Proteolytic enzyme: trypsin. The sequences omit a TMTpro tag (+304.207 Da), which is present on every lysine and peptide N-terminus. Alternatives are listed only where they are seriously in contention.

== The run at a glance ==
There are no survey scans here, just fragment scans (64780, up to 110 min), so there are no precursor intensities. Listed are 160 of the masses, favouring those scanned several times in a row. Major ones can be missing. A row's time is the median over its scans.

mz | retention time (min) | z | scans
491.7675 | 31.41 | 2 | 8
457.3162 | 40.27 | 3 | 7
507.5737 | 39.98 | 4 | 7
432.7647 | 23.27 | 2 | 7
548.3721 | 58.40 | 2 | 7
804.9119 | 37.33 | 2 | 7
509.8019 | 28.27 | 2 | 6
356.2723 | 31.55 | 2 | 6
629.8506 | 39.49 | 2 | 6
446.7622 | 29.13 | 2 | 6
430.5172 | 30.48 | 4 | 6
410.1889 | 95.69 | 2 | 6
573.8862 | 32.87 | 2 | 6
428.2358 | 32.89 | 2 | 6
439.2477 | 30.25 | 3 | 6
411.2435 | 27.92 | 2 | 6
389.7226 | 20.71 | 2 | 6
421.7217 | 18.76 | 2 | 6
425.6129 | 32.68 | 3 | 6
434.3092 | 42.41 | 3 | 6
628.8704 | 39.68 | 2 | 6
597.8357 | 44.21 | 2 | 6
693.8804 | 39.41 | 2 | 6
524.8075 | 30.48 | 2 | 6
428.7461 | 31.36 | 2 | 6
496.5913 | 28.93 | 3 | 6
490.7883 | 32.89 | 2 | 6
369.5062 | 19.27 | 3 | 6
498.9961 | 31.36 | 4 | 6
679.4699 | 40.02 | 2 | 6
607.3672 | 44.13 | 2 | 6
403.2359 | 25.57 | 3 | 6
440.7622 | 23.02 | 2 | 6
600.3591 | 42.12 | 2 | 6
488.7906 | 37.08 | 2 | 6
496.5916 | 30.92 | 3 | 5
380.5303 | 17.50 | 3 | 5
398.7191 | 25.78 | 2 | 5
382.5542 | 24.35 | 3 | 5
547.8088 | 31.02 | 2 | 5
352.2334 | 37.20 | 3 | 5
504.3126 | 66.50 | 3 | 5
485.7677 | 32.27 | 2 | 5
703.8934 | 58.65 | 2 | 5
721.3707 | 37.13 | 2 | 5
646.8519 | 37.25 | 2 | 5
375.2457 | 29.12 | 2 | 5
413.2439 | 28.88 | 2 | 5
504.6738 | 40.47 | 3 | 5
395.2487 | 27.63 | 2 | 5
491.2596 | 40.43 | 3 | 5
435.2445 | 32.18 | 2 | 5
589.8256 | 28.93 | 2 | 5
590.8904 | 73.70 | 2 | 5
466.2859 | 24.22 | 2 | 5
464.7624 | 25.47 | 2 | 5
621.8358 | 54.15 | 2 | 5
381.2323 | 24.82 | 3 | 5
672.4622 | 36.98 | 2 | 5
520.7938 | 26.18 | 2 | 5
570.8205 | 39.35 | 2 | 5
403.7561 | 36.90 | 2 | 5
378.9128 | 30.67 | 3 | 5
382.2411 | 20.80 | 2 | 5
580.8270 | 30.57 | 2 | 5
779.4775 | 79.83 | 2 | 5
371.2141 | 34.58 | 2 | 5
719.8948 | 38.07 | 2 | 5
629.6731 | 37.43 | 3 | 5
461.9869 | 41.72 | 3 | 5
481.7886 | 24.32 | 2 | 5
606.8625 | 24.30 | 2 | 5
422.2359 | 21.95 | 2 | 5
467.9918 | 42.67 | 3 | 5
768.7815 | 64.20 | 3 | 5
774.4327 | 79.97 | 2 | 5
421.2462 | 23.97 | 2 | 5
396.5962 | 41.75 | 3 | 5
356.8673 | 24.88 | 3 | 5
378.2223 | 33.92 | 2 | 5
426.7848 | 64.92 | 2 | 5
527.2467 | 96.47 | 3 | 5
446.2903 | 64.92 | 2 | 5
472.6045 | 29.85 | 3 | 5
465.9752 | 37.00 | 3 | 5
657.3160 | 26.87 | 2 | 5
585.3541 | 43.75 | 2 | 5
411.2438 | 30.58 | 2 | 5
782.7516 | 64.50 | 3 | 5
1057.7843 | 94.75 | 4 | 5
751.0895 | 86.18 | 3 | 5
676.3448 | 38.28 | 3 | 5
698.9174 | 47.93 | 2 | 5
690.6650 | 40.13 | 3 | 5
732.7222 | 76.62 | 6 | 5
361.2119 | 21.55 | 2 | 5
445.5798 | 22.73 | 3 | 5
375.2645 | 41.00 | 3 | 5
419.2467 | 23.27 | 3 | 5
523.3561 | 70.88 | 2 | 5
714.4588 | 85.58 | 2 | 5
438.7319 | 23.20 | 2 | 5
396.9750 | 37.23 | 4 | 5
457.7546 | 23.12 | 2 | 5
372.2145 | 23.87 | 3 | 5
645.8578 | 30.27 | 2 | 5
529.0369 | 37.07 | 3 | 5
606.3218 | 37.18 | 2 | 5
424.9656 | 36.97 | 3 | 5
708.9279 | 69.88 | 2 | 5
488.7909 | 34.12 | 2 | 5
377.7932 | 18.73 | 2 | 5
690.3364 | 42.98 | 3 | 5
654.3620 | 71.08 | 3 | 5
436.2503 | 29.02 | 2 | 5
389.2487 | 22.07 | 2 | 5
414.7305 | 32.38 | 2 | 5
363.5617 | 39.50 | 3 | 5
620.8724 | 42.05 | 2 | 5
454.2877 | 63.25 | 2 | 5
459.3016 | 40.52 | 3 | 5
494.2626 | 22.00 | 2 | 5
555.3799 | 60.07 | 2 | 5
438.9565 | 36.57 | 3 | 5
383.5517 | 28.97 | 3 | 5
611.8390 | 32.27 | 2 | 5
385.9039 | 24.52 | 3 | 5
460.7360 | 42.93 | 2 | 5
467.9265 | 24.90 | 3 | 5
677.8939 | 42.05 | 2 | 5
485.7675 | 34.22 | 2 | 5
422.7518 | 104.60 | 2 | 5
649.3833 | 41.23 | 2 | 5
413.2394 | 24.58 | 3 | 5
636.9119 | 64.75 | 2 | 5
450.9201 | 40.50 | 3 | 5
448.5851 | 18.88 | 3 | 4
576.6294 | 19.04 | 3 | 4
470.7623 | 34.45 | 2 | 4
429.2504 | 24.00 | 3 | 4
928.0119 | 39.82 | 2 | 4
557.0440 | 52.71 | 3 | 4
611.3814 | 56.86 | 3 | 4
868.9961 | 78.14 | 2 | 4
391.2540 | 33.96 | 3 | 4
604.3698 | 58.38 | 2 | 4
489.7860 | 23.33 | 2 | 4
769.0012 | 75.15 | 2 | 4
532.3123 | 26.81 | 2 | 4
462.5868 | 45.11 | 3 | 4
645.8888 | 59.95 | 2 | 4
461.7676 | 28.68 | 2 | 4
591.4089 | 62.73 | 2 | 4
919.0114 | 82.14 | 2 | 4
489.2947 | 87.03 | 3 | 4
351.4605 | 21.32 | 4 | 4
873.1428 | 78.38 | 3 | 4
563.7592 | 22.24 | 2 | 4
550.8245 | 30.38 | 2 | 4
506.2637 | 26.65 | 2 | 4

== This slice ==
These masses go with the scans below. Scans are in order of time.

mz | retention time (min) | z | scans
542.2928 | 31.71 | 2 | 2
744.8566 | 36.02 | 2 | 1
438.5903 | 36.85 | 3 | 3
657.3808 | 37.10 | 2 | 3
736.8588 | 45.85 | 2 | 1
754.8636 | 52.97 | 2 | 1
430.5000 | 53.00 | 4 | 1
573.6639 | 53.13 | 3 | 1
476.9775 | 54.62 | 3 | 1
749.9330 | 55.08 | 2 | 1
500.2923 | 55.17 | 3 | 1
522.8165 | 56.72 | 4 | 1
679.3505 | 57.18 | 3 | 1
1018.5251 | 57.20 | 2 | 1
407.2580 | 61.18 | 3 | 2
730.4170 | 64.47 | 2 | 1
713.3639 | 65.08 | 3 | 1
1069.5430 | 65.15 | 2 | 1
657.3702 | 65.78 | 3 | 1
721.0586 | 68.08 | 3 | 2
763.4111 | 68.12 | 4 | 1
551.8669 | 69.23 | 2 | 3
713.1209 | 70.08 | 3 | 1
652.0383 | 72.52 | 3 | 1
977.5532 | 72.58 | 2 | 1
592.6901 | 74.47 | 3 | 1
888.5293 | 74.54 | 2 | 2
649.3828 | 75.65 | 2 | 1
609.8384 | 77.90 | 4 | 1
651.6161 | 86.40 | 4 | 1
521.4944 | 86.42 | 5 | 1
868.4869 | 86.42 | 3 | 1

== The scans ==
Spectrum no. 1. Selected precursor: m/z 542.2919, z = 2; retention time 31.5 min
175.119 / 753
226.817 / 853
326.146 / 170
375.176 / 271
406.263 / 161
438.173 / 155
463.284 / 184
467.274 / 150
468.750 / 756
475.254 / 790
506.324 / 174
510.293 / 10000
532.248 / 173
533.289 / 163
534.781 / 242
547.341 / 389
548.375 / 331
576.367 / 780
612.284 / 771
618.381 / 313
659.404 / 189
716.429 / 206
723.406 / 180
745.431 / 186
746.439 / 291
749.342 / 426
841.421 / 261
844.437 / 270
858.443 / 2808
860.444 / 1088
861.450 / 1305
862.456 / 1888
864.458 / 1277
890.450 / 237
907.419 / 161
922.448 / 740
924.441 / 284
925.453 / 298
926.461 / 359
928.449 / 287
Assignments:
175.119 y1 +R
406.263 b1 +T
463.284 b2 +G
576.367 b3 +L
723.406 b4 +M(ox)
659.404 b4-CH4SO
716.429 b5-CH4SO
548.375 a3
510.293 parent-CH4SO²⁺
533.289 parent-H2O²⁺
Likeliest peptide: TGLM(ox)GER (90%)
Likely also present: IEAQMHGGGHER, 3+, precursor 542.61. Ions: b2 547.341, y6 612.284, b3 618.381, b4 746.439, y7 749.342

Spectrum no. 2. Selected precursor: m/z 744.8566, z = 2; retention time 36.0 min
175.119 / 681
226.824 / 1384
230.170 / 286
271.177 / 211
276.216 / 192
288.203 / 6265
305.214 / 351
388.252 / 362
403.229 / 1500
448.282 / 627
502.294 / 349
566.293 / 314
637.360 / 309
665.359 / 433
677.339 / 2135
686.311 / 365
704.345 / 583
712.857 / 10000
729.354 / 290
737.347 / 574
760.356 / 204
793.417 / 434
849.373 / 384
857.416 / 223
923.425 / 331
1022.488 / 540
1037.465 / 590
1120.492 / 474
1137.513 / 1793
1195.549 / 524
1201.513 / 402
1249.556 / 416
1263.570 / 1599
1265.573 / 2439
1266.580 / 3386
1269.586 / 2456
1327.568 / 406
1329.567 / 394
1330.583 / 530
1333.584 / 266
Assignments:
175.119 y1 +R
288.203 y2 +L
403.229 y3 +D
760.356 y6 +QND
923.425 y7 +Y
1037.465 y8 +N
566.293 b2 +M(ox)N
729.354 b3 +Y
857.416 b4 +Q
1201.513 b7 +NDD
271.177 y2-NH3
502.294 b2-CH4SO
665.359 b3-CH4SO
793.417 b4-CH4SO
1022.488 b6-CH4SO
1137.513 b7-CH4SO
712.857 parent-CH4SO²⁺
305.214 intact tag
Likeliest peptide: M(ox)NYQNDDLR (99%)

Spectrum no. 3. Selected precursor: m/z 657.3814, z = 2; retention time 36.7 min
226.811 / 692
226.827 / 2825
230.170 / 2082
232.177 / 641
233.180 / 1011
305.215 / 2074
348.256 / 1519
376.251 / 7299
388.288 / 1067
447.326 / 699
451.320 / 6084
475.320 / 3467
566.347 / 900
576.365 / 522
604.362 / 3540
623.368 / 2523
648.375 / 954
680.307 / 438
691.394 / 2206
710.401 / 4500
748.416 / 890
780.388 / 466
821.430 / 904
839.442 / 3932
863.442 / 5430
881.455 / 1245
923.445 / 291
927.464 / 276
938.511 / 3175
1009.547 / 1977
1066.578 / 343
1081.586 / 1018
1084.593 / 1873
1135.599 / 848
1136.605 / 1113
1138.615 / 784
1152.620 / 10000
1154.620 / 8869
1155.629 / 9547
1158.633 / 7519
Assignments:
451.320 y1 +K
566.347 y2 +D
623.368 y3 +G
710.401 y4 +S
839.442 y5 +E
938.511 y6 +V
376.251 b1 +A
475.320 b2 +V
604.362 b3 +E
691.394 b4 +S
748.416 b5 +G
863.442 b6 +D
821.430 y5-H2O
348.256 a1
447.326 a2
576.365 a3
648.375 parent-H2O²⁺
305.215 intact tag
Likeliest peptide: AVESGDK (99%)

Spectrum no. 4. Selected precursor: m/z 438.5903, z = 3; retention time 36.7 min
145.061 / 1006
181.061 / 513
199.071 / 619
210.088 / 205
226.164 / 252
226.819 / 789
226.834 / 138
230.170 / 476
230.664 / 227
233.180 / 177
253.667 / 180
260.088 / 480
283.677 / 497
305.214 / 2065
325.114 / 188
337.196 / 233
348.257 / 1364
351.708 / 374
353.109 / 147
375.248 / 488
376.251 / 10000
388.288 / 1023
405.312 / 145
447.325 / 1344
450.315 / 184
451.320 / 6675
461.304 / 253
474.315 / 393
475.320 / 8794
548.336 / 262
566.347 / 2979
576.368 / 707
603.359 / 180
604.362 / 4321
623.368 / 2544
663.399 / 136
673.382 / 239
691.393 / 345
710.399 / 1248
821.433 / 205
The same neutral mass as scan 3, at another charge and at about the same time. Recurring here: that scan's b1, b2, b3, b4, y1, y2, y3 and y4.
Assignments:
451.320 y1 +K
226.164 y1²⁺
566.347 y2 +D
283.677 y2²⁺
623.368 y3 +G
710.399 y4 +S
376.251 b1 +A
475.320 b2 +V
604.362 b3 +E
691.393 b4 +S
548.336 y2-H2O
821.433 y5-H2O
673.382 b4-H2O
348.257 a1
447.325 a2
576.368 a3
663.399 a4
145.061 internal-SG
260.088 internal-SGD
305.214 intact tag
Likeliest peptide: AVESGDK (99%)

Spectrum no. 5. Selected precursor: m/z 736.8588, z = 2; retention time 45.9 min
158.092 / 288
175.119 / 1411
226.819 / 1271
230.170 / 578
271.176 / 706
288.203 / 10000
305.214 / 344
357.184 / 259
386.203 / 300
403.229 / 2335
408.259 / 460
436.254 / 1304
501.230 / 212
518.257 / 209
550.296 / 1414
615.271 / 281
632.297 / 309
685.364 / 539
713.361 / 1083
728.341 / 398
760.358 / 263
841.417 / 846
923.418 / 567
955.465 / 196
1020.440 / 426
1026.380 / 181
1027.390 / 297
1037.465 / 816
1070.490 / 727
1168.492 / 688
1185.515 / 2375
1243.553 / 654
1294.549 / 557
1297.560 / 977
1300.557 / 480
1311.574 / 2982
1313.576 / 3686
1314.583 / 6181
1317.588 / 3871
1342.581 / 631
Compared with scan 2, this peptide measures about 16.00 Da lighter. The peaks in common include that scan's y1, y2, y3, y6, y7 and y8. Moved by the same mass: that scan's b2 to 550.296, b3 to 713.361, b4 to 841.417, b7 to 1185.515.
Assignments:
175.119 y1 +R
288.203 y2 +L
403.229 y3 +D
518.257 y4 +D
632.297 y5 +N
760.358 y6 +Q
923.418 y7 +Y
1037.465 y8 +N
436.254 b1 +M
550.296 b2 +N
713.361 b3 +Y
841.417 b4 +Q
955.465 b5 +N
1070.490 b6 +D
1185.515 b7 +D
158.092 y1-NH3
271.176 y2-NH3
386.203 y3-NH3
501.230 y4-NH3
615.271 y5-NH3
1020.440 y8-NH3
1168.492 b7-NH3
408.259 a1
685.364 a3
728.341 parent-NH3²⁺
305.214 intact tag
Likeliest peptide: MNYQNDDLR (99%)

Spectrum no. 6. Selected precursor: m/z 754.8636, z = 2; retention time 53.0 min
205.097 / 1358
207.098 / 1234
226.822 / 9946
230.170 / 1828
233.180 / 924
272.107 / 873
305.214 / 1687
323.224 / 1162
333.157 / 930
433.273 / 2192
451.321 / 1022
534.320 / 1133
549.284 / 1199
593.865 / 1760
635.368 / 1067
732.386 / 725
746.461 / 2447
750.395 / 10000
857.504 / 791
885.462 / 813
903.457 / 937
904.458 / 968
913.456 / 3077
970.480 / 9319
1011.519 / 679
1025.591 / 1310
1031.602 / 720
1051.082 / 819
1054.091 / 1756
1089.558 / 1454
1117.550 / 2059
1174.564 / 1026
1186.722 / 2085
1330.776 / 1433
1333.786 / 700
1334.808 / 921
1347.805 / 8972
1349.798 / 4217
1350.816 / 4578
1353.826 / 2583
Assignments:
207.098 y2 +ST
433.273 b1 +Q
534.320 b2 +T
635.368 b3 +T
750.395 b4 +D
913.456 b5 +Y
970.480 b6 +G
1117.550 b7 +F
1174.564 b8 +G
732.386 b4-H2O
885.462 a5
1089.558 a7
333.157 internal-FGQ
305.214 intact tag
Likeliest peptide: QTTDYGFGQST (99%)

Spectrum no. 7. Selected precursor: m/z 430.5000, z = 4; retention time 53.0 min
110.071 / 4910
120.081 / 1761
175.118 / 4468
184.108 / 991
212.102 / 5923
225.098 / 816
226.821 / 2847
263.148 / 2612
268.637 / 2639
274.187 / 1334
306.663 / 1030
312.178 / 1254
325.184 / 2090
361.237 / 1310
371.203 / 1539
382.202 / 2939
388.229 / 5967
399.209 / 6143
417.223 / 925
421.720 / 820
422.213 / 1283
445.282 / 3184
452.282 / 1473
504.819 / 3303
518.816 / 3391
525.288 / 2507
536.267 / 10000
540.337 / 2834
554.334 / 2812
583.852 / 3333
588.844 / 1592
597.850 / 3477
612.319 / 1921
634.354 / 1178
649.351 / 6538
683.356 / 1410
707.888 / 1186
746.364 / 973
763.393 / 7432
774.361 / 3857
Assignments:
175.118 y1 +R
274.187 y2 +V
388.229 y3 +N
525.288 y4 +H
263.148 y4²⁺
612.319 y5 +S
306.663 y5²⁺
683.356 y6 +A
634.354 y11²⁺
452.282 b1 +F
361.237 b3²⁺ +IR
445.282 b5²⁺ +PA
518.816 b6²⁺ +F
554.334 b7²⁺ +A
597.850 b8²⁺ +S
371.203 y3-NH3
588.844 b8-H2O²⁺
225.098 internal-SH
110.071 imm(H)
120.081 imm(F)
Likeliest peptide: FIRPAFASHNVR (99%)

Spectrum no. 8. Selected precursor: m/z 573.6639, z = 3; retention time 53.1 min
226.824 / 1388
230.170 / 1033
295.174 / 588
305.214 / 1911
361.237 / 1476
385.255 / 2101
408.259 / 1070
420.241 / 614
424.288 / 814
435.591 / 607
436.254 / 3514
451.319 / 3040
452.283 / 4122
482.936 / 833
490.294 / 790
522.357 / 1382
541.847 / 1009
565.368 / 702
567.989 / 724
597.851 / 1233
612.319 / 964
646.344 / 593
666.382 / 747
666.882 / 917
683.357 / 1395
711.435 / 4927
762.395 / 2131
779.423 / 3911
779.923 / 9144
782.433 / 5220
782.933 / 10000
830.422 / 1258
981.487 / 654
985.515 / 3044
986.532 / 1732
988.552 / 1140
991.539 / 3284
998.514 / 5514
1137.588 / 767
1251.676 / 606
Same neutral mass as scan 7, at another charge and at about the same time. The peaks in common include that scan's b1, b3²⁺, b8²⁺, y5 and y6.
Assignments:
612.319 y5
683.357 y6 +A
830.422 y7 +F
998.514 y9 +PA
452.283 b1 +F
565.368 b2 +I
361.237 b3²⁺ +R
597.851 b8²⁺
666.382 b9²⁺ +H
981.487 y9-NH3
1137.588 y10-NH3
424.288 a1
567.989 parent-NH3³⁺
305.214 intact tag
666.882 b9²⁺ 13C
Likeliest peptide: FIRPAFASHNVR (99%)

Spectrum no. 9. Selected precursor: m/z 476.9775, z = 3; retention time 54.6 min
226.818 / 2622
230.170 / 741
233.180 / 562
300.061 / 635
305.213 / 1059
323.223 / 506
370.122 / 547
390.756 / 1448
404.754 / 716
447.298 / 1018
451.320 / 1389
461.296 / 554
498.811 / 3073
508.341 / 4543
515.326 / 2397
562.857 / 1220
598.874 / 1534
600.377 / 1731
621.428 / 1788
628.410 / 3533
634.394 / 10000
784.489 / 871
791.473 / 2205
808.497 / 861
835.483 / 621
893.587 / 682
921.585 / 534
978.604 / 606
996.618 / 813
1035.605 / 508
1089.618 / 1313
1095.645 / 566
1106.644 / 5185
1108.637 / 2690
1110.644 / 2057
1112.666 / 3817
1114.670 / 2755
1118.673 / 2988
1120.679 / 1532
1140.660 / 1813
Assignments:
451.320 y1 +K
508.341 y2 +G
621.428 y3 +L
784.489 y4 +Y
323.223 b3²⁺ +RAL
808.497 b4 +Y
404.754 b4²⁺
921.585 b5 +L
461.296 b5²⁺
978.604 b6 +G
515.326 b2-NH3
628.410 b3-NH3
791.473 b4-NH3
893.587 a5
305.213 intact tag
Likeliest peptide: RALYLGK (99%)

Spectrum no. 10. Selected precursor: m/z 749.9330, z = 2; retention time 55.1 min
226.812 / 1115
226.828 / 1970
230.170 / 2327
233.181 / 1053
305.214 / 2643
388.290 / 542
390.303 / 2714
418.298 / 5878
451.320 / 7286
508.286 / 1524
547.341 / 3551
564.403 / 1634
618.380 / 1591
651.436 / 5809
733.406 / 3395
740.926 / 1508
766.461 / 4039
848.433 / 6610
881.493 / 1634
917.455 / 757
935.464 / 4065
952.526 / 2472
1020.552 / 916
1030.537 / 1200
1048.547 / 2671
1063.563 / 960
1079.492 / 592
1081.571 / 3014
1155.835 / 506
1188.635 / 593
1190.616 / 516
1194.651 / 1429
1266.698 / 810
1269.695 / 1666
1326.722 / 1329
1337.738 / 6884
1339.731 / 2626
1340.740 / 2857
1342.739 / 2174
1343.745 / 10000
Assignments:
451.320 y1 +K
564.403 y2 +I
651.436 y3 +S
766.461 y4 +D
881.493 y5 +D
952.526 y6 +A
1081.571 y7 +E
418.298 b1 +I
547.341 b2 +E
618.380 b3 +A
733.406 b4 +D
848.433 b5 +D
935.464 b6 +S
1048.547 b7 +I
1063.563 y7-H2O
917.455 b6-H2O
1030.537 b7-H2O
390.303 a1
1020.552 a7
740.926 parent-H2O²⁺
305.214 intact tag
Likeliest peptide: IEADDSIK (99%)

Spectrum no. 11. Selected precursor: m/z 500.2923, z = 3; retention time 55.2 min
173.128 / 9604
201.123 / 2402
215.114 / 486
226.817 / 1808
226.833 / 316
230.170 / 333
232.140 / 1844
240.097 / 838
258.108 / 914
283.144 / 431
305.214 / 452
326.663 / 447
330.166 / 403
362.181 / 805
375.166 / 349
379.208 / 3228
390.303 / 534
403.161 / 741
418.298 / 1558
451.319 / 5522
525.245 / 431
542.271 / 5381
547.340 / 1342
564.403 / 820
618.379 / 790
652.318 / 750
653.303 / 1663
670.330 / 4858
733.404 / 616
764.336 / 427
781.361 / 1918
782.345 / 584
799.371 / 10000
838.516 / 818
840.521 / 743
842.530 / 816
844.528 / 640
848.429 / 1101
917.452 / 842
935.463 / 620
Same neutral mass as scan 10, in a different charge state and at about the same time. Recurring here: scan 10's b1, b2, b3, b4, b5, b6, y1 and y2.
Assignments:
451.319 y1 +K
564.403 y2 +I
418.298 b1 +I
547.340 b2 +E
618.379 b3 +A
733.404 b4 +D
848.429 b5 +D
935.463 b6 +S
917.452 b6-H2O
390.303 a1
305.214 intact tag
Likeliest peptide: IEADDSIK (99%)

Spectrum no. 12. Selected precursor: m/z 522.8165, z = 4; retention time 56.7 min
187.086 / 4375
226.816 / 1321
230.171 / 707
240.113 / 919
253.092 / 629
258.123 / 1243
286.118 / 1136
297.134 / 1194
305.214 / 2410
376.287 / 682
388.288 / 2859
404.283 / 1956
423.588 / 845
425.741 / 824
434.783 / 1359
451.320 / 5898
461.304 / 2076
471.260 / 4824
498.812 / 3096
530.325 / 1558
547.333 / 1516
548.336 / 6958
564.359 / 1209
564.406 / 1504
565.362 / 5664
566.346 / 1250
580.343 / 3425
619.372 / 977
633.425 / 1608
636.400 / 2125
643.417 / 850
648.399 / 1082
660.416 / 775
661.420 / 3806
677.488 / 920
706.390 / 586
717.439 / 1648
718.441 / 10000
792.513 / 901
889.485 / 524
Assignments:
451.320 y1 +K
564.406 y2 +I
677.488 y3 +L
792.513 y4 +D
434.783 b2²⁺ +MK
498.812 b3²⁺ +Q
580.343 b4²⁺ +Y
706.390 b6²⁺ +HD
471.260 b6³⁺
305.214 intact tag
Likeliest peptide: MKQYHDLIK (99%)

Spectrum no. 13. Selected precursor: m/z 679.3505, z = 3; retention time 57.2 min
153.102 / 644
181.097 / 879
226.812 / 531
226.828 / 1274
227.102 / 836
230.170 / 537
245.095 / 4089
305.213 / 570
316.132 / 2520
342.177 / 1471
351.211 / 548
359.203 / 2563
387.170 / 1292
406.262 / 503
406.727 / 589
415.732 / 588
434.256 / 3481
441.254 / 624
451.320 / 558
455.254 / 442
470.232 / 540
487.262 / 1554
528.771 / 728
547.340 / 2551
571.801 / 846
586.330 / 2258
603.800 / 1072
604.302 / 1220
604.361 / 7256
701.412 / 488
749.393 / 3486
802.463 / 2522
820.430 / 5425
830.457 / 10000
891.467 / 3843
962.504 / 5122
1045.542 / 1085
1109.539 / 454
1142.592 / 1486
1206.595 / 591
Assignments:
359.203 y3 +PSR
487.262 y4 +Q
586.330 y5 +V
749.393 y6 +Y
820.430 y7 +A
891.467 y8 +A
962.504 y9 +A
1109.539 y10 +M(ox)
1206.595 y11 +P
603.800 y11²⁺
434.256 b1 +E
547.340 b2 +L
604.361 b3 +G
701.412 b4 +P
830.457 b5 +E
342.177 y3-NH3
470.232 y4-NH3
1045.542 y10-CH4SO
1142.592 y11-CH4SO
571.801 y11-CH4SO²⁺
406.262 a1
802.463 a5
227.102 internal-PE
245.095 internal-PM(ox)
316.132 internal-PM(ox)A
387.170 internal-PM(ox)AA
305.213 intact tag
604.302 y11²⁺ 13C
Likeliest peptide: ELGPEPM(ox)AAAYVQPSR (99%)

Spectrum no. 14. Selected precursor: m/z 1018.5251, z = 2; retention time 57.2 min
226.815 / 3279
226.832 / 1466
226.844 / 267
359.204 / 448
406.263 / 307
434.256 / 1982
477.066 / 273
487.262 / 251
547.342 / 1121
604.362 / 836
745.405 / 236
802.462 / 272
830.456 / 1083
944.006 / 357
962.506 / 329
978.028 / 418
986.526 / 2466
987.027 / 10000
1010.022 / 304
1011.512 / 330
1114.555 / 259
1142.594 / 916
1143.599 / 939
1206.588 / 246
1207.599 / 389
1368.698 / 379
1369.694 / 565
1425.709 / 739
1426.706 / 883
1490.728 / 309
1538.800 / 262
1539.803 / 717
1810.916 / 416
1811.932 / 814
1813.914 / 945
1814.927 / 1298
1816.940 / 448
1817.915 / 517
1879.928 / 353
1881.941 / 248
Same neutral mass as scan 13, in a different charge state and at about the same time. Shared peaks include that scan's b1, b2, b3, b5, y3, y4, y9 and y11.
Assignments:
359.204 y3 +PSR
487.262 y4 +Q
962.506 y9
1206.588 y11 +PM(ox)
434.256 b1 +E
547.342 b2 +L
604.362 b3 +G
830.456 b5 +PE
1142.594 y11-CH4SO
1368.698 y13-CH4SO
1425.709 y14-CH4SO
1538.800 y15-CH4SO
406.263 a1
802.462 a5
986.526 parent-CH4SO²⁺
1010.022 parent-NH3²⁺
1143.599 y11-CH4SO 13C
1369.694 y13-CH4SO 13C
1426.706 y14-CH4SO 13C
Likeliest peptide: ELGPEPM(ox)AAAYVQPSR (90%)

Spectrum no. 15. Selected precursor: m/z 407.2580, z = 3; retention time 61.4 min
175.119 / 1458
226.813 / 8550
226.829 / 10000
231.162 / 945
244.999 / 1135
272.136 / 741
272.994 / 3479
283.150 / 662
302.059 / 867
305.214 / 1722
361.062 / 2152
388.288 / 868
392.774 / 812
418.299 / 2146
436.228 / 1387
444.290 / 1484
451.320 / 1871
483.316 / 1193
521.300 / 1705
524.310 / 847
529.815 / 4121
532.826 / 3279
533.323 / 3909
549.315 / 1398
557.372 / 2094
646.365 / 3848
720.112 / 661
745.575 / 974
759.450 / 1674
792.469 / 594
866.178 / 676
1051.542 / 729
Assignments:
175.119 y1 +R
436.228 y3 +FN
549.315 y4 +L
646.365 y5 +P
759.450 y6 +L
231.162 b1²⁺ +R
392.774 b4²⁺ +LPL
272.136 y2-NH3
557.372 b2-NH3
305.214 intact tag
Likeliest peptide: RLPLFNR (99%)

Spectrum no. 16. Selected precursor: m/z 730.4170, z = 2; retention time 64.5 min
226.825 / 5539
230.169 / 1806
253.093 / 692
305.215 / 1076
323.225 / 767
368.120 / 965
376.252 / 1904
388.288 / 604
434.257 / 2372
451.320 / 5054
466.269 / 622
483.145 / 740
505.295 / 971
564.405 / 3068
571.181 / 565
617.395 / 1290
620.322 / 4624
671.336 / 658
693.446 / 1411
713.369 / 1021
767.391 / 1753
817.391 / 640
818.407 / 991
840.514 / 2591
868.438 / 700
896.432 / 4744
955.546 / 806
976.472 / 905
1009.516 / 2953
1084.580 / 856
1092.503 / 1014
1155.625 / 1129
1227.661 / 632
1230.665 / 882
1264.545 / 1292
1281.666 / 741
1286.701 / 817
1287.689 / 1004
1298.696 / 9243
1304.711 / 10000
Assignments:
451.320 y1 +K
564.405 y2 +L
693.446 y3 +E
840.514 y4 +F
955.546 y5 +D
1084.580 y6 +E
376.252 b1 +A
505.295 b2 +E
620.322 b3 +D
767.391 b4 +F
896.432 b5 +E
1009.516 b6 +L
868.438 a5
305.215 intact tag
Likeliest peptide: AEDFELK (99%)

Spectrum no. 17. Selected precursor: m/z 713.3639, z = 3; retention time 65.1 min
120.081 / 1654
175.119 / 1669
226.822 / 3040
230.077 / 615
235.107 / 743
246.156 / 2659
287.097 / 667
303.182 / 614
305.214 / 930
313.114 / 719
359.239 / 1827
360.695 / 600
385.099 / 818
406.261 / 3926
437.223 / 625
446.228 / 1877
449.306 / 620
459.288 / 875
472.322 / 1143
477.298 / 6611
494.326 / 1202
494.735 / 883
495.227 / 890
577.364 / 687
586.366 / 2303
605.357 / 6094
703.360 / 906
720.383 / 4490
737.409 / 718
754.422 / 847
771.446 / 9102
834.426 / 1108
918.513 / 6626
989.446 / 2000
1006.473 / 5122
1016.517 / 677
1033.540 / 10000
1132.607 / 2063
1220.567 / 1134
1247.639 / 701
Assignments:
175.119 y1 +R
246.156 y2 +A
359.239 y3 +I
472.322 y4 +L
586.366 y5 +N
771.446 y7 +GQ
918.513 y8 +F
1033.540 y9 +D
1132.607 y10 +V
1247.639 y11 +D
406.261 b1 +T
477.298 b2 +A
605.357 b3 +Q
720.383 b4 +D
834.426 b5 +N
1006.473 b7 +GD
1220.567 b9 +VD
754.422 y7-NH3
1016.517 y9-NH3
459.288 b2-H2O
703.360 b4-NH3
989.446 b7-NH3
449.306 a2
577.364 a3
230.077 internal-DN
287.097 internal-DNG
120.081 imm(F)
305.214 intact tag
Likeliest peptide: TAQDNGDVDFGQNLIAR (99%)

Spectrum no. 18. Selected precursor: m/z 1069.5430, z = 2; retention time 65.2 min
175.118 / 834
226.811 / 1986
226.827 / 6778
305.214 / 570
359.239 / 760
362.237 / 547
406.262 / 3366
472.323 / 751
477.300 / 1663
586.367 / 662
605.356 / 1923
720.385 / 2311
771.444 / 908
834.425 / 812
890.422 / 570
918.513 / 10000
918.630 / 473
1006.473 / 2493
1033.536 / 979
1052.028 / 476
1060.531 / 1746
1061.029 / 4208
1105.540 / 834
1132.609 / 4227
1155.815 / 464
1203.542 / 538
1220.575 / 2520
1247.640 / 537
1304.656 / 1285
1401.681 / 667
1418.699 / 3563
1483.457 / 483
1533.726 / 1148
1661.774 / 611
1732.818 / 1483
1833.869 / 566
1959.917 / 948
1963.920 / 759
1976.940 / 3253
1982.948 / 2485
The same neutral mass as scan 17, in a different charge state and at about the same time. Shared peaks include scan 17's y3, y4, y5, y7, y8, y9, y10 and y11.
Assignments:
175.118 y1 +R
359.239 y3 +IA
472.323 y4 +L
586.367 y5 +N
771.444 y7 +GQ
918.513 y8 +F
1033.536 y9 +D
1132.609 y10 +V
1247.640 y11 +D
1304.656 y12 +G
1418.699 y13 +N
1533.726 y14 +D
1661.774 y15 +Q
1732.818 y16 +A
406.262 b1 +T
477.300 b2 +A
605.356 b3 +Q
720.385 b4 +D
834.425 b5 +N
1006.473 b7 +GD
1105.540 b8 +V
1220.575 b9 +D
1401.681 y13-NH3
1203.542 b9-NH3
1060.531 parent-H2O²⁺
1061.029 parent-NH3²⁺
305.214 intact tag
Likeliest peptide: TAQDNGDVDFGQNLIAR (99%)

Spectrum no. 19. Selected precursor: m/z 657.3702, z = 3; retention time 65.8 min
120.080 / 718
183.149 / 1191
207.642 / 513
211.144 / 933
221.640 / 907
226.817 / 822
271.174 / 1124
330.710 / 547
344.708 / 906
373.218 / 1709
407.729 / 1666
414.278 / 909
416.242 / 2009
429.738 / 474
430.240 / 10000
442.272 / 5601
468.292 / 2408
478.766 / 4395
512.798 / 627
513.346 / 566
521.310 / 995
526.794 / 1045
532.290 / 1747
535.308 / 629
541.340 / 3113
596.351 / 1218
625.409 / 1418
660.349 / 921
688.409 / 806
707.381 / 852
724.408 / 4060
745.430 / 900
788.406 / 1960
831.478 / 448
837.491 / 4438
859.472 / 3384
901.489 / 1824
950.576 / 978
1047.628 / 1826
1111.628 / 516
Assignments:
532.290 y4
660.349 y5 +Q
788.406 y6 +Q
901.489 y7 +I
1111.628 y9 +PL
442.272 b1 +H
221.640 b1²⁺
541.340 b2 +V
271.174 b2²⁺
688.409 b3 +F
344.708 b3²⁺
745.430 b4 +G
373.218 b4²⁺
859.472 b5 +N
430.240 b5²⁺
478.766 b6²⁺ +P
535.308 b7²⁺ +L
468.292 y4-CH4SO
596.351 y5-CH4SO
724.408 y6-CH4SO
837.491 y7-CH4SO
950.576 y8-CH4SO
1047.628 y9-CH4SO
526.794 b7-NH3²⁺
414.278 a1
513.346 a2
831.478 a5
183.149 internal-PL-CO
211.144 internal-PL
120.080 imm(F)
Likeliest peptide: HVFGNPLIQQPLM(ox)R (99%)

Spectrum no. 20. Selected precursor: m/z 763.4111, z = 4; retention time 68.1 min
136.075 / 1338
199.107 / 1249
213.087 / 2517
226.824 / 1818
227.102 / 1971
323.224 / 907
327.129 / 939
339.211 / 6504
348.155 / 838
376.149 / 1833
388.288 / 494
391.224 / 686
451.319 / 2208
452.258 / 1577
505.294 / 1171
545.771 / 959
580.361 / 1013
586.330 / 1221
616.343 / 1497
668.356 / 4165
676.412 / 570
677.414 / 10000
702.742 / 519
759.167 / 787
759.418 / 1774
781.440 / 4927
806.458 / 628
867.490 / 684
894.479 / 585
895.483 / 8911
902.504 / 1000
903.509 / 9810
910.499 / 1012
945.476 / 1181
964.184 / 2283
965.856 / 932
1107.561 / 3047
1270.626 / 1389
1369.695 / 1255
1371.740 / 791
Assignments:
451.319 y1 +K
505.294 b2 +AE
668.356 b3 +Y
781.440 b4 +I
895.483 b5 +N
1107.561 b7 +PD
1270.626 b8 +Y
1369.695 b9 +V
867.490 a5
327.129 internal-NPD
376.149 internal-PDY
136.075 imm(Y)
Likeliest peptide: AEYINPDYVPEPDKM(ox)NVK (90%)

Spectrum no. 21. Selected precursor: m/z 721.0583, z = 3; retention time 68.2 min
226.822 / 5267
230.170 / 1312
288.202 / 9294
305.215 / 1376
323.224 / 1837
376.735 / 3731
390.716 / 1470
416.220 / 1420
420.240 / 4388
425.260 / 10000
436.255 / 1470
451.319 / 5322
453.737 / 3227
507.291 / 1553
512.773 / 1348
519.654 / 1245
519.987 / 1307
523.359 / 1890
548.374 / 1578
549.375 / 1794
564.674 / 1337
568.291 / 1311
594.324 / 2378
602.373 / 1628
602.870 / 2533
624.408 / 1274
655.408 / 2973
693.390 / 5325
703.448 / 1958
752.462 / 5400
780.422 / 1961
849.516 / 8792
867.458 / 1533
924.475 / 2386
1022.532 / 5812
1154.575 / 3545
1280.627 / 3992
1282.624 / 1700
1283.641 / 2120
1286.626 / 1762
Assignments:
451.319 y1 +K
655.408 y3 +GF
752.462 y4 +P
376.735 y4²⁺
849.516 y5 +P
425.260 y5²⁺
436.255 b1 +M
507.291 b2 +A
594.324 b3 +S
693.390 b4 +V
780.422 b5 +S
867.458 b6 +S
924.475 b7 +G
305.215 intact tag
Likeliest peptide: MASVSSGM(ox)QLPPGFK (99%)

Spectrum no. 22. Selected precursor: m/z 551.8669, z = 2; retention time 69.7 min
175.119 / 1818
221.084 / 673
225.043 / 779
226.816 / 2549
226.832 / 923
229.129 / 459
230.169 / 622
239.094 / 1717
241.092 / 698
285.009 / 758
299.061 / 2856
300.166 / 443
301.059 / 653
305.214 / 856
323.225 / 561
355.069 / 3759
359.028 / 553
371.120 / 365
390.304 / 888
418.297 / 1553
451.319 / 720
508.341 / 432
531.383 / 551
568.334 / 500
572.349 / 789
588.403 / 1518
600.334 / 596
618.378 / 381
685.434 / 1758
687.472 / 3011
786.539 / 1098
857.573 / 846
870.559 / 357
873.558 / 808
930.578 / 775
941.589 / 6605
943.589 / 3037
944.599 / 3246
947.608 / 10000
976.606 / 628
Assignments:
175.119 y1 +R
572.349 y6
685.434 y7 +L
418.297 b1 +I
531.383 b2 +L
588.403 b3 +G
687.472 b4 +V
786.539 b5 +V
857.573 b6 +A
229.129 y2-NH3
300.166 y3-NH3
390.304 a1
305.214 intact tag
Likeliest peptide: ILGVVAAR (99%)

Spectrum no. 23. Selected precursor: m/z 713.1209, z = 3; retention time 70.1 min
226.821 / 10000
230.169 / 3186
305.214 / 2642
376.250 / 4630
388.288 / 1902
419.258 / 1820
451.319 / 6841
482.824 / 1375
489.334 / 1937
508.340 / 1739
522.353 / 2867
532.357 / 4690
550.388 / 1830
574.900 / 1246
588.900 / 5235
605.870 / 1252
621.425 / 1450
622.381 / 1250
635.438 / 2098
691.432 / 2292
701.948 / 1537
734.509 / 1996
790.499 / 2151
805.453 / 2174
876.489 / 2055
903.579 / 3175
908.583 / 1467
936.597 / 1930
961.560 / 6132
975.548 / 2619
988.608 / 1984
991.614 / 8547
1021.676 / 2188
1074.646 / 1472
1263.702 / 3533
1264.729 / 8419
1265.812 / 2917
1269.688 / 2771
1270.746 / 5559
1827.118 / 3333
Assignments:
451.319 y1 +K
508.340 y2 +G
622.381 y3 +N
961.560 y6 +PEL
1074.646 y7 +L
376.250 b1 +A
482.824 b4²⁺ +VGK
532.357 b5²⁺ +V
588.900 b6²⁺ +L
701.948 b8²⁺ +PE
305.214 intact tag
Likeliest peptide: AVGKVLPELNGK (99%)

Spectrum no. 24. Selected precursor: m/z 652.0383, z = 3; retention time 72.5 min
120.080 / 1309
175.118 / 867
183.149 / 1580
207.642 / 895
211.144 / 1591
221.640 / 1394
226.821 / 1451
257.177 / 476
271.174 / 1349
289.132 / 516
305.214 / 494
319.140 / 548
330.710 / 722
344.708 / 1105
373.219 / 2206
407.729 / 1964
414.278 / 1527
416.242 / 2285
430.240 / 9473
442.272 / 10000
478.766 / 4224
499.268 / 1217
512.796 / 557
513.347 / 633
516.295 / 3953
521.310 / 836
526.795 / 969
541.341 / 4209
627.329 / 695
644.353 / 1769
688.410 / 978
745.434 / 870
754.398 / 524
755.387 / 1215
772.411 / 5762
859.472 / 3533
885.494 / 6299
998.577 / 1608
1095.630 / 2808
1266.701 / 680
Relative to scan 19, the neutral mass is about 16.00 Da lighter. Recurring here: that scan's b2²⁺, b3, b3²⁺, b4, b4²⁺, b5, b5²⁺ and b6²⁺. Shifted by that mass: that scan's y4 to 516.295, y5 to 644.353, y6 to 772.411, y7 to 885.494, y9 to 1095.630.
Assignments:
175.118 y1 +R
516.295 y4 +PLM
644.353 y5 +Q
772.411 y6 +Q
885.494 y7 +I
998.577 y8 +L
1095.630 y9 +P
1266.701 y11 +GN
442.272 b1 +H
221.640 b1²⁺
541.341 b2 +V
271.174 b2²⁺
688.410 b3 +F
344.708 b3²⁺
745.434 b4 +G
373.219 b4²⁺
859.472 b5 +N
430.240 b5²⁺
478.766 b6²⁺ +P
289.132 y2-NH3
499.268 y4-NH3
627.329 y5-NH3
755.387 y6-NH3
526.795 b7-NH3²⁺
414.278 a1
513.347 a2
183.149 internal-PL-CO
211.144 internal-PL
319.140 internal-FGN
120.080 imm(F)
305.214 intact tag
Likeliest peptide: HVFGNPLIQQPLMR (99%)

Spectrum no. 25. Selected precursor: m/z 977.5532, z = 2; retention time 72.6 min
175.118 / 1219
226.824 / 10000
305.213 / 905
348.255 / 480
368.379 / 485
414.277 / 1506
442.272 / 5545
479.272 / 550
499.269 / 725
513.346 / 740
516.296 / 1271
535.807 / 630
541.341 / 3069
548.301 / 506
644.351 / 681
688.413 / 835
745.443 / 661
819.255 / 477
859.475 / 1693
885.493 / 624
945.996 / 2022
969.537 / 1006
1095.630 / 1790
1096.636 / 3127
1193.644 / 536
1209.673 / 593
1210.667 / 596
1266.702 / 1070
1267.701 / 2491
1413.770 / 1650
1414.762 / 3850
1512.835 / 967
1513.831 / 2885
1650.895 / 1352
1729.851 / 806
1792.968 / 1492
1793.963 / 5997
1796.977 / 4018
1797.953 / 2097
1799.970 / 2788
The same neutral mass as scan 24, at another charge and at about the same time. The peaks in common include scan 24's b3, b5, y1, y4, y5, y7, y9 and y11.
Assignments:
175.118 y1 +R
516.296 y4 +PLM
644.351 y5 +Q
885.493 y7 +IQ
1095.630 y9 +PL
1209.673 y10 +N
1266.702 y11 +G
1413.770 y12 +F
1512.835 y13 +V
442.272 b1 +H
541.341 b2 +V
688.413 b3 +F
859.475 b5 +GN
499.269 y4-NH3
414.277 a1
513.346 a2
305.213 intact tag
1210.667 y10 13C
Likeliest peptide: HVFGNPLIQQPLMR (99%)

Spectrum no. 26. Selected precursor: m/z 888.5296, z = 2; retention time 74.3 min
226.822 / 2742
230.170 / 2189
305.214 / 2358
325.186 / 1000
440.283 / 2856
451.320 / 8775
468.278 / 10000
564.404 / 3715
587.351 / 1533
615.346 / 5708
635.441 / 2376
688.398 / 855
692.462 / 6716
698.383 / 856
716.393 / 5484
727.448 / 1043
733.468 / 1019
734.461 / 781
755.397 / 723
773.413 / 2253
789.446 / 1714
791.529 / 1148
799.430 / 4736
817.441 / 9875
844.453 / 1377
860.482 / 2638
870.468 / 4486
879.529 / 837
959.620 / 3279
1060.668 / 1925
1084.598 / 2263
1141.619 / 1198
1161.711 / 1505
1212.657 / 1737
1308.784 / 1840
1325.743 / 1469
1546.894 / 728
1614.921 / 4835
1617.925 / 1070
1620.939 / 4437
Assignments:
451.320 y1 +K
564.404 y2 +I
635.441 y3 +A
692.462 y4 +G
791.529 y5 +V
959.620 y7 +AP
1060.668 y8 +T
1161.711 y9 +T
1308.784 y10 +F
468.278 b1 +Y
615.346 b2 +F
716.393 b3 +T
817.441 b4 +T
1084.598 b7 +APV
1141.619 b8 +G
1212.657 b9 +A
1325.743 b10 +I
698.383 b3-H2O
799.430 b4-H2O
870.468 b5-H2O
440.283 a1
587.351 a2
688.398 a3
789.446 a4
879.529 parent-H2O²⁺
325.186 internal-APVG
305.214 intact tag
Likeliest peptide: YFTTAPVGAIK (99%)

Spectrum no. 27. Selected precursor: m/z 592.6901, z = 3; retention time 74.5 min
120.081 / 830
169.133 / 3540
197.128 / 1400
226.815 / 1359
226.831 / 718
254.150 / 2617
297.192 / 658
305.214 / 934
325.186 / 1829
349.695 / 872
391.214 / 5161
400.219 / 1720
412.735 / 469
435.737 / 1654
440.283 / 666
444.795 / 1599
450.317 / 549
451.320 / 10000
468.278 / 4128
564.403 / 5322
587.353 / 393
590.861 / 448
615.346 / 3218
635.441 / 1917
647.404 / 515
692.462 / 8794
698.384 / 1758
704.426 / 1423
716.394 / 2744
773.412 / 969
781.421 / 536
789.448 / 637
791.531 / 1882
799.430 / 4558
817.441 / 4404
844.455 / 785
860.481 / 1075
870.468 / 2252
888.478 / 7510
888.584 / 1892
Same neutral mass as scan 26, in a different charge state and at about the same time. Recurring here: scan 26's b2, b3, b4, y1, y2, y3, y4 and y5.
Assignments:
451.320 y1 +K
564.403 y2 +I
635.441 y3 +A
692.462 y4 +G
791.531 y5 +V
888.584 y6 +P
444.795 y6²⁺
468.278 b1 +Y
615.346 b2 +F
716.394 b3 +T
817.441 b4 +T
888.478 b5 +A
698.384 b3-H2O
799.430 b4-H2O
870.468 b5-H2O
440.283 a1
587.353 a2
789.448 a4
860.481 a5
169.133 internal-PV-CO
197.128 internal-PV
254.150 internal-PVG
325.186 internal-APVG
120.081 imm(F)
305.214 intact tag
Likeliest peptide: YFTTAPVGAIK (99%)

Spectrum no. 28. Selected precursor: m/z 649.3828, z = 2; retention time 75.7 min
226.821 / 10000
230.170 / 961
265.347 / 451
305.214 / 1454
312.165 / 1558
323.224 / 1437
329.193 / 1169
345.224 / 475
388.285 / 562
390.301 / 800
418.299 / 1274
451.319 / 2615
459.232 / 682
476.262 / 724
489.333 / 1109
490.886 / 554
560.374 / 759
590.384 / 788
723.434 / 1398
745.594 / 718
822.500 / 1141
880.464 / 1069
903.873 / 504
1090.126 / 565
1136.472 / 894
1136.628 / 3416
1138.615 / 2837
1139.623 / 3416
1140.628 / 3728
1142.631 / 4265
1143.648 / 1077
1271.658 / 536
Assignments:
329.193 y3 +PGR
476.262 y4 +F
880.464 y8
418.299 b1 +L
489.333 b2 +A
560.374 b3 +A
723.434 b4 +Y
822.500 b5 +V
312.165 y3-NH3
459.232 y4-NH3
390.301 a1
305.214 intact tag
Likeliest peptide: LAAYVFPGR (99%)

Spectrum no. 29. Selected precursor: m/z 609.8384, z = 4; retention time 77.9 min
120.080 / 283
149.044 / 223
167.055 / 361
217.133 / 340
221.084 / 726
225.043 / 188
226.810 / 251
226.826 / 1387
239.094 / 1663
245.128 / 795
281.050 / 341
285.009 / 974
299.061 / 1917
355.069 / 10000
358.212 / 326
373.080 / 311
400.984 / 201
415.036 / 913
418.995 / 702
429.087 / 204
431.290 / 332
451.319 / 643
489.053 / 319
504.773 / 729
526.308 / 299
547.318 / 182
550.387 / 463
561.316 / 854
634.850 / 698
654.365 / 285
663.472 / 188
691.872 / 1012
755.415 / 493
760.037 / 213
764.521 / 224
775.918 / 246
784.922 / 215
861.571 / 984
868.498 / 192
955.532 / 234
Assignments:
526.308 y4
654.365 y5 +Q
755.415 y6 +T
868.498 y7 +L
955.532 y8 +S
504.773 b6²⁺
561.316 b7²⁺ +I
634.850 b8²⁺ +F
691.872 b9²⁺ +N
784.922 b11²⁺ +VS
775.918 b11-H2O²⁺
120.080 imm(F)
Likeliest peptide: RGTPYEIFNVSLTQTLHR (99%)

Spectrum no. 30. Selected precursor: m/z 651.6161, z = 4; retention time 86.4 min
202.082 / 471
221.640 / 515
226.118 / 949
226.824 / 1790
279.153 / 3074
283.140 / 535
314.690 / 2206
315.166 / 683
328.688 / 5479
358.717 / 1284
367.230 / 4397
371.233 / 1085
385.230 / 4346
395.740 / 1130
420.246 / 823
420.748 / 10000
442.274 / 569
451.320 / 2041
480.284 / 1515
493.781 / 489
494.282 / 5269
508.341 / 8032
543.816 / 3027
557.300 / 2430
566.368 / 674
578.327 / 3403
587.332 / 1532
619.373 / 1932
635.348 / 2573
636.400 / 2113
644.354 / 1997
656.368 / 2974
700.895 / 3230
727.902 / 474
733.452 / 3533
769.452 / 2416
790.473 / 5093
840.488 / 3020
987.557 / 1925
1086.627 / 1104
Assignments:
451.320 y1 +K
508.341 y2 +G
636.400 y3 +Q
733.452 y4 +P
367.230 y4²⁺
790.473 y5 +G
395.740 y5²⁺
442.274 b1 +H
221.640 b1²⁺
557.300 b2 +D
279.153 b2²⁺
656.368 b3 +V
328.688 b3²⁺
769.452 b4 +I
385.230 b4²⁺
840.488 b5 +A
420.748 b5²⁺
987.557 b6 +F
494.282 b6²⁺
1086.627 b7 +V
543.816 b7²⁺
587.332 b8²⁺ +S
644.354 b9²⁺ +N
700.895 b10²⁺ +L
619.373 y3-NH3
358.717 y4-NH3²⁺
493.781 y7-NH3²⁺
578.327 b8-H2O²⁺
635.348 b9-H2O²⁺
727.902 b11-NH3²⁺
202.082 internal-SN
226.118 internal-PQ
283.140 internal-GPQ
315.166 internal-SNL
Likeliest peptide: HDVIAFVSNLAENVGPQGK (99%)

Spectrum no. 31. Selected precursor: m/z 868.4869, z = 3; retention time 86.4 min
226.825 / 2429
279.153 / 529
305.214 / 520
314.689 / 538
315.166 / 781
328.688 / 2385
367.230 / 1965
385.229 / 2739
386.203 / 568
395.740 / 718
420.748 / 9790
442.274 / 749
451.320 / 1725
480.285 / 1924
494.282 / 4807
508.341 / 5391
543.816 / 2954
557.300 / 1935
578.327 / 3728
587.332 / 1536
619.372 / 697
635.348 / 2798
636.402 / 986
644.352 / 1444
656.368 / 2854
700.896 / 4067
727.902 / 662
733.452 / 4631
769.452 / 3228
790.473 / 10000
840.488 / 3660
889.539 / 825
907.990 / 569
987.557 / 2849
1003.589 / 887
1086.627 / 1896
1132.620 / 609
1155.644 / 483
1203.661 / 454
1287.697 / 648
The same neutral mass as scan 30, in a different charge state and at about the same time. Recurring here: that scan's b10²⁺, y1, y2, y3, y4, y4²⁺, y5 and y5²⁺.
Assignments:
451.320 y1 +K
508.341 y2 +G
636.402 y3 +Q
733.452 y4 +P
367.230 y4²⁺
790.473 y5 +G
395.740 y5²⁺
889.539 y6 +V
1003.589 y7 +N
1132.620 y8 +E
1203.661 y9 +A
442.274 b1 +H
557.300 b2 +D
279.153 b2²⁺
656.368 b3 +V
328.688 b3²⁺
769.452 b4 +I
385.229 b4²⁺
840.488 b5 +A
420.748 b5²⁺
987.557 b6 +F
494.282 b6²⁺
1086.627 b7 +V
543.816 b7²⁺
587.332 b8²⁺ +S
1287.697 b9 +N
644.352 b9²⁺
700.896 b10²⁺ +L
619.372 y3-NH3
1155.644 b8-H2O
578.327 b8-H2O²⁺
635.348 b9-H2O²⁺
727.902 b11-NH3²⁺
315.166 internal-SNL
386.203 internal-SNLA
305.214 intact tag
Likeliest peptide: HDVIAFVSNLAENVGPQGK (99%)

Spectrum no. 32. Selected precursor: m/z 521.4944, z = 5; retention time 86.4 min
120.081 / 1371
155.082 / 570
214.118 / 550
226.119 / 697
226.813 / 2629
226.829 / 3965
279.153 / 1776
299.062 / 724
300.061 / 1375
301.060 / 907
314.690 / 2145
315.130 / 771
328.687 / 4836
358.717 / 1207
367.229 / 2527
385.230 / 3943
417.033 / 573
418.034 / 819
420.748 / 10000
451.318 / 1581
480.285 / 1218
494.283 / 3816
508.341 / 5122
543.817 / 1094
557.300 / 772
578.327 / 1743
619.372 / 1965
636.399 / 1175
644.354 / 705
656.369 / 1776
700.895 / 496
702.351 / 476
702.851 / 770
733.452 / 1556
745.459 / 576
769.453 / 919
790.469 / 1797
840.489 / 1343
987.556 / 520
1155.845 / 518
The same neutral mass as scan 30, at another charge and at about the same time. The peaks in common include that scan's b9²⁺, b10²⁺, y1, y2, y3, y4, y4²⁺ and y5.
Assignments:
451.318 y1 +K
508.341 y2 +G
636.399 y3 +Q
733.452 y4 +P
367.229 y4²⁺
790.469 y5 +G
557.300 b2 +HD
279.153 b2²⁺
656.369 b3 +V
328.687 b3²⁺
769.453 b4 +I
385.230 b4²⁺
840.489 b5 +A
420.748 b5²⁺
987.556 b6 +F
494.283 b6²⁺
543.817 b7²⁺ +V
644.354 b9²⁺ +SN
700.895 b10²⁺ +L
619.372 y3-NH3
358.717 y4-NH3²⁺
578.327 b8-H2O²⁺
155.082 internal-GP
214.118 internal-NV
226.119 internal-PQ
315.130 internal-AEN
120.081 imm(F)
Likeliest peptide: HDVIAFVSNLAENVGPQGK (99%)

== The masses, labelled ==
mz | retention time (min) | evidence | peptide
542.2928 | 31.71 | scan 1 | TGLM(ox)GER
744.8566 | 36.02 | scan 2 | M(ox)NYQNDDLR
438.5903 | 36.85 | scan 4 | AVESGDK
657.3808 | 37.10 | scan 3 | AVESGDK
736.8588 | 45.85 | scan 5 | MNYQNDDLR
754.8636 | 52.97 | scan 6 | QTTDYGFGQST
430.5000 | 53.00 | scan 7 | FIRPAFASHNVR
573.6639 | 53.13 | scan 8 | FIRPAFASHNVR
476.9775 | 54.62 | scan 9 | RALYLGK
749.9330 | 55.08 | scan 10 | IEADDSIK
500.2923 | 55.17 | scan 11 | IEADDSIK
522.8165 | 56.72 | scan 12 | MKQYHDLIK
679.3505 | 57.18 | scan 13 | ELGPEPM(ox)AAAYVQPSR
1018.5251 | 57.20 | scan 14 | ELGPEPM(ox)AAAYVQPSR
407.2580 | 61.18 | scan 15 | RLPLFNR
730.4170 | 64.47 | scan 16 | AEDFELK
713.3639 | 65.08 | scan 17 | TAQDNGDVDFGQNLIAR
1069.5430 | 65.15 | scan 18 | TAQDNGDVDFGQNLIAR
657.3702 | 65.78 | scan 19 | HVFGNPLIQQPLM(ox)R
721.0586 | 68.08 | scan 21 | MASVSSGM(ox)QLPPGFK
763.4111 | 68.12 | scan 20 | AEYINPDYVPEPDKM(ox)NVK
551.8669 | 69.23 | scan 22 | ILGVVAAR
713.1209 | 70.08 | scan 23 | AVGKVLPELNGK
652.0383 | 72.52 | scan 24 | HVFGNPLIQQPLMR
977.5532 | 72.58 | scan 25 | HVFGNPLIQQPLMR
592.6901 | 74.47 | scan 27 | YFTTAPVGAIK
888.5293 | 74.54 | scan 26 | YFTTAPVGAIK
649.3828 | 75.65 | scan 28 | LAAYVFPGR
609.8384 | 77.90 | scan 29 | RGTPYEIFNVSLTQTLHR
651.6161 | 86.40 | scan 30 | HDVIAFVSNLAENVGPQGK
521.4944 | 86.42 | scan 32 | HDVIAFVSNLAENVGPQGK
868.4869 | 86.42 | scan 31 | HDVIAFVSNLAENVGPQGK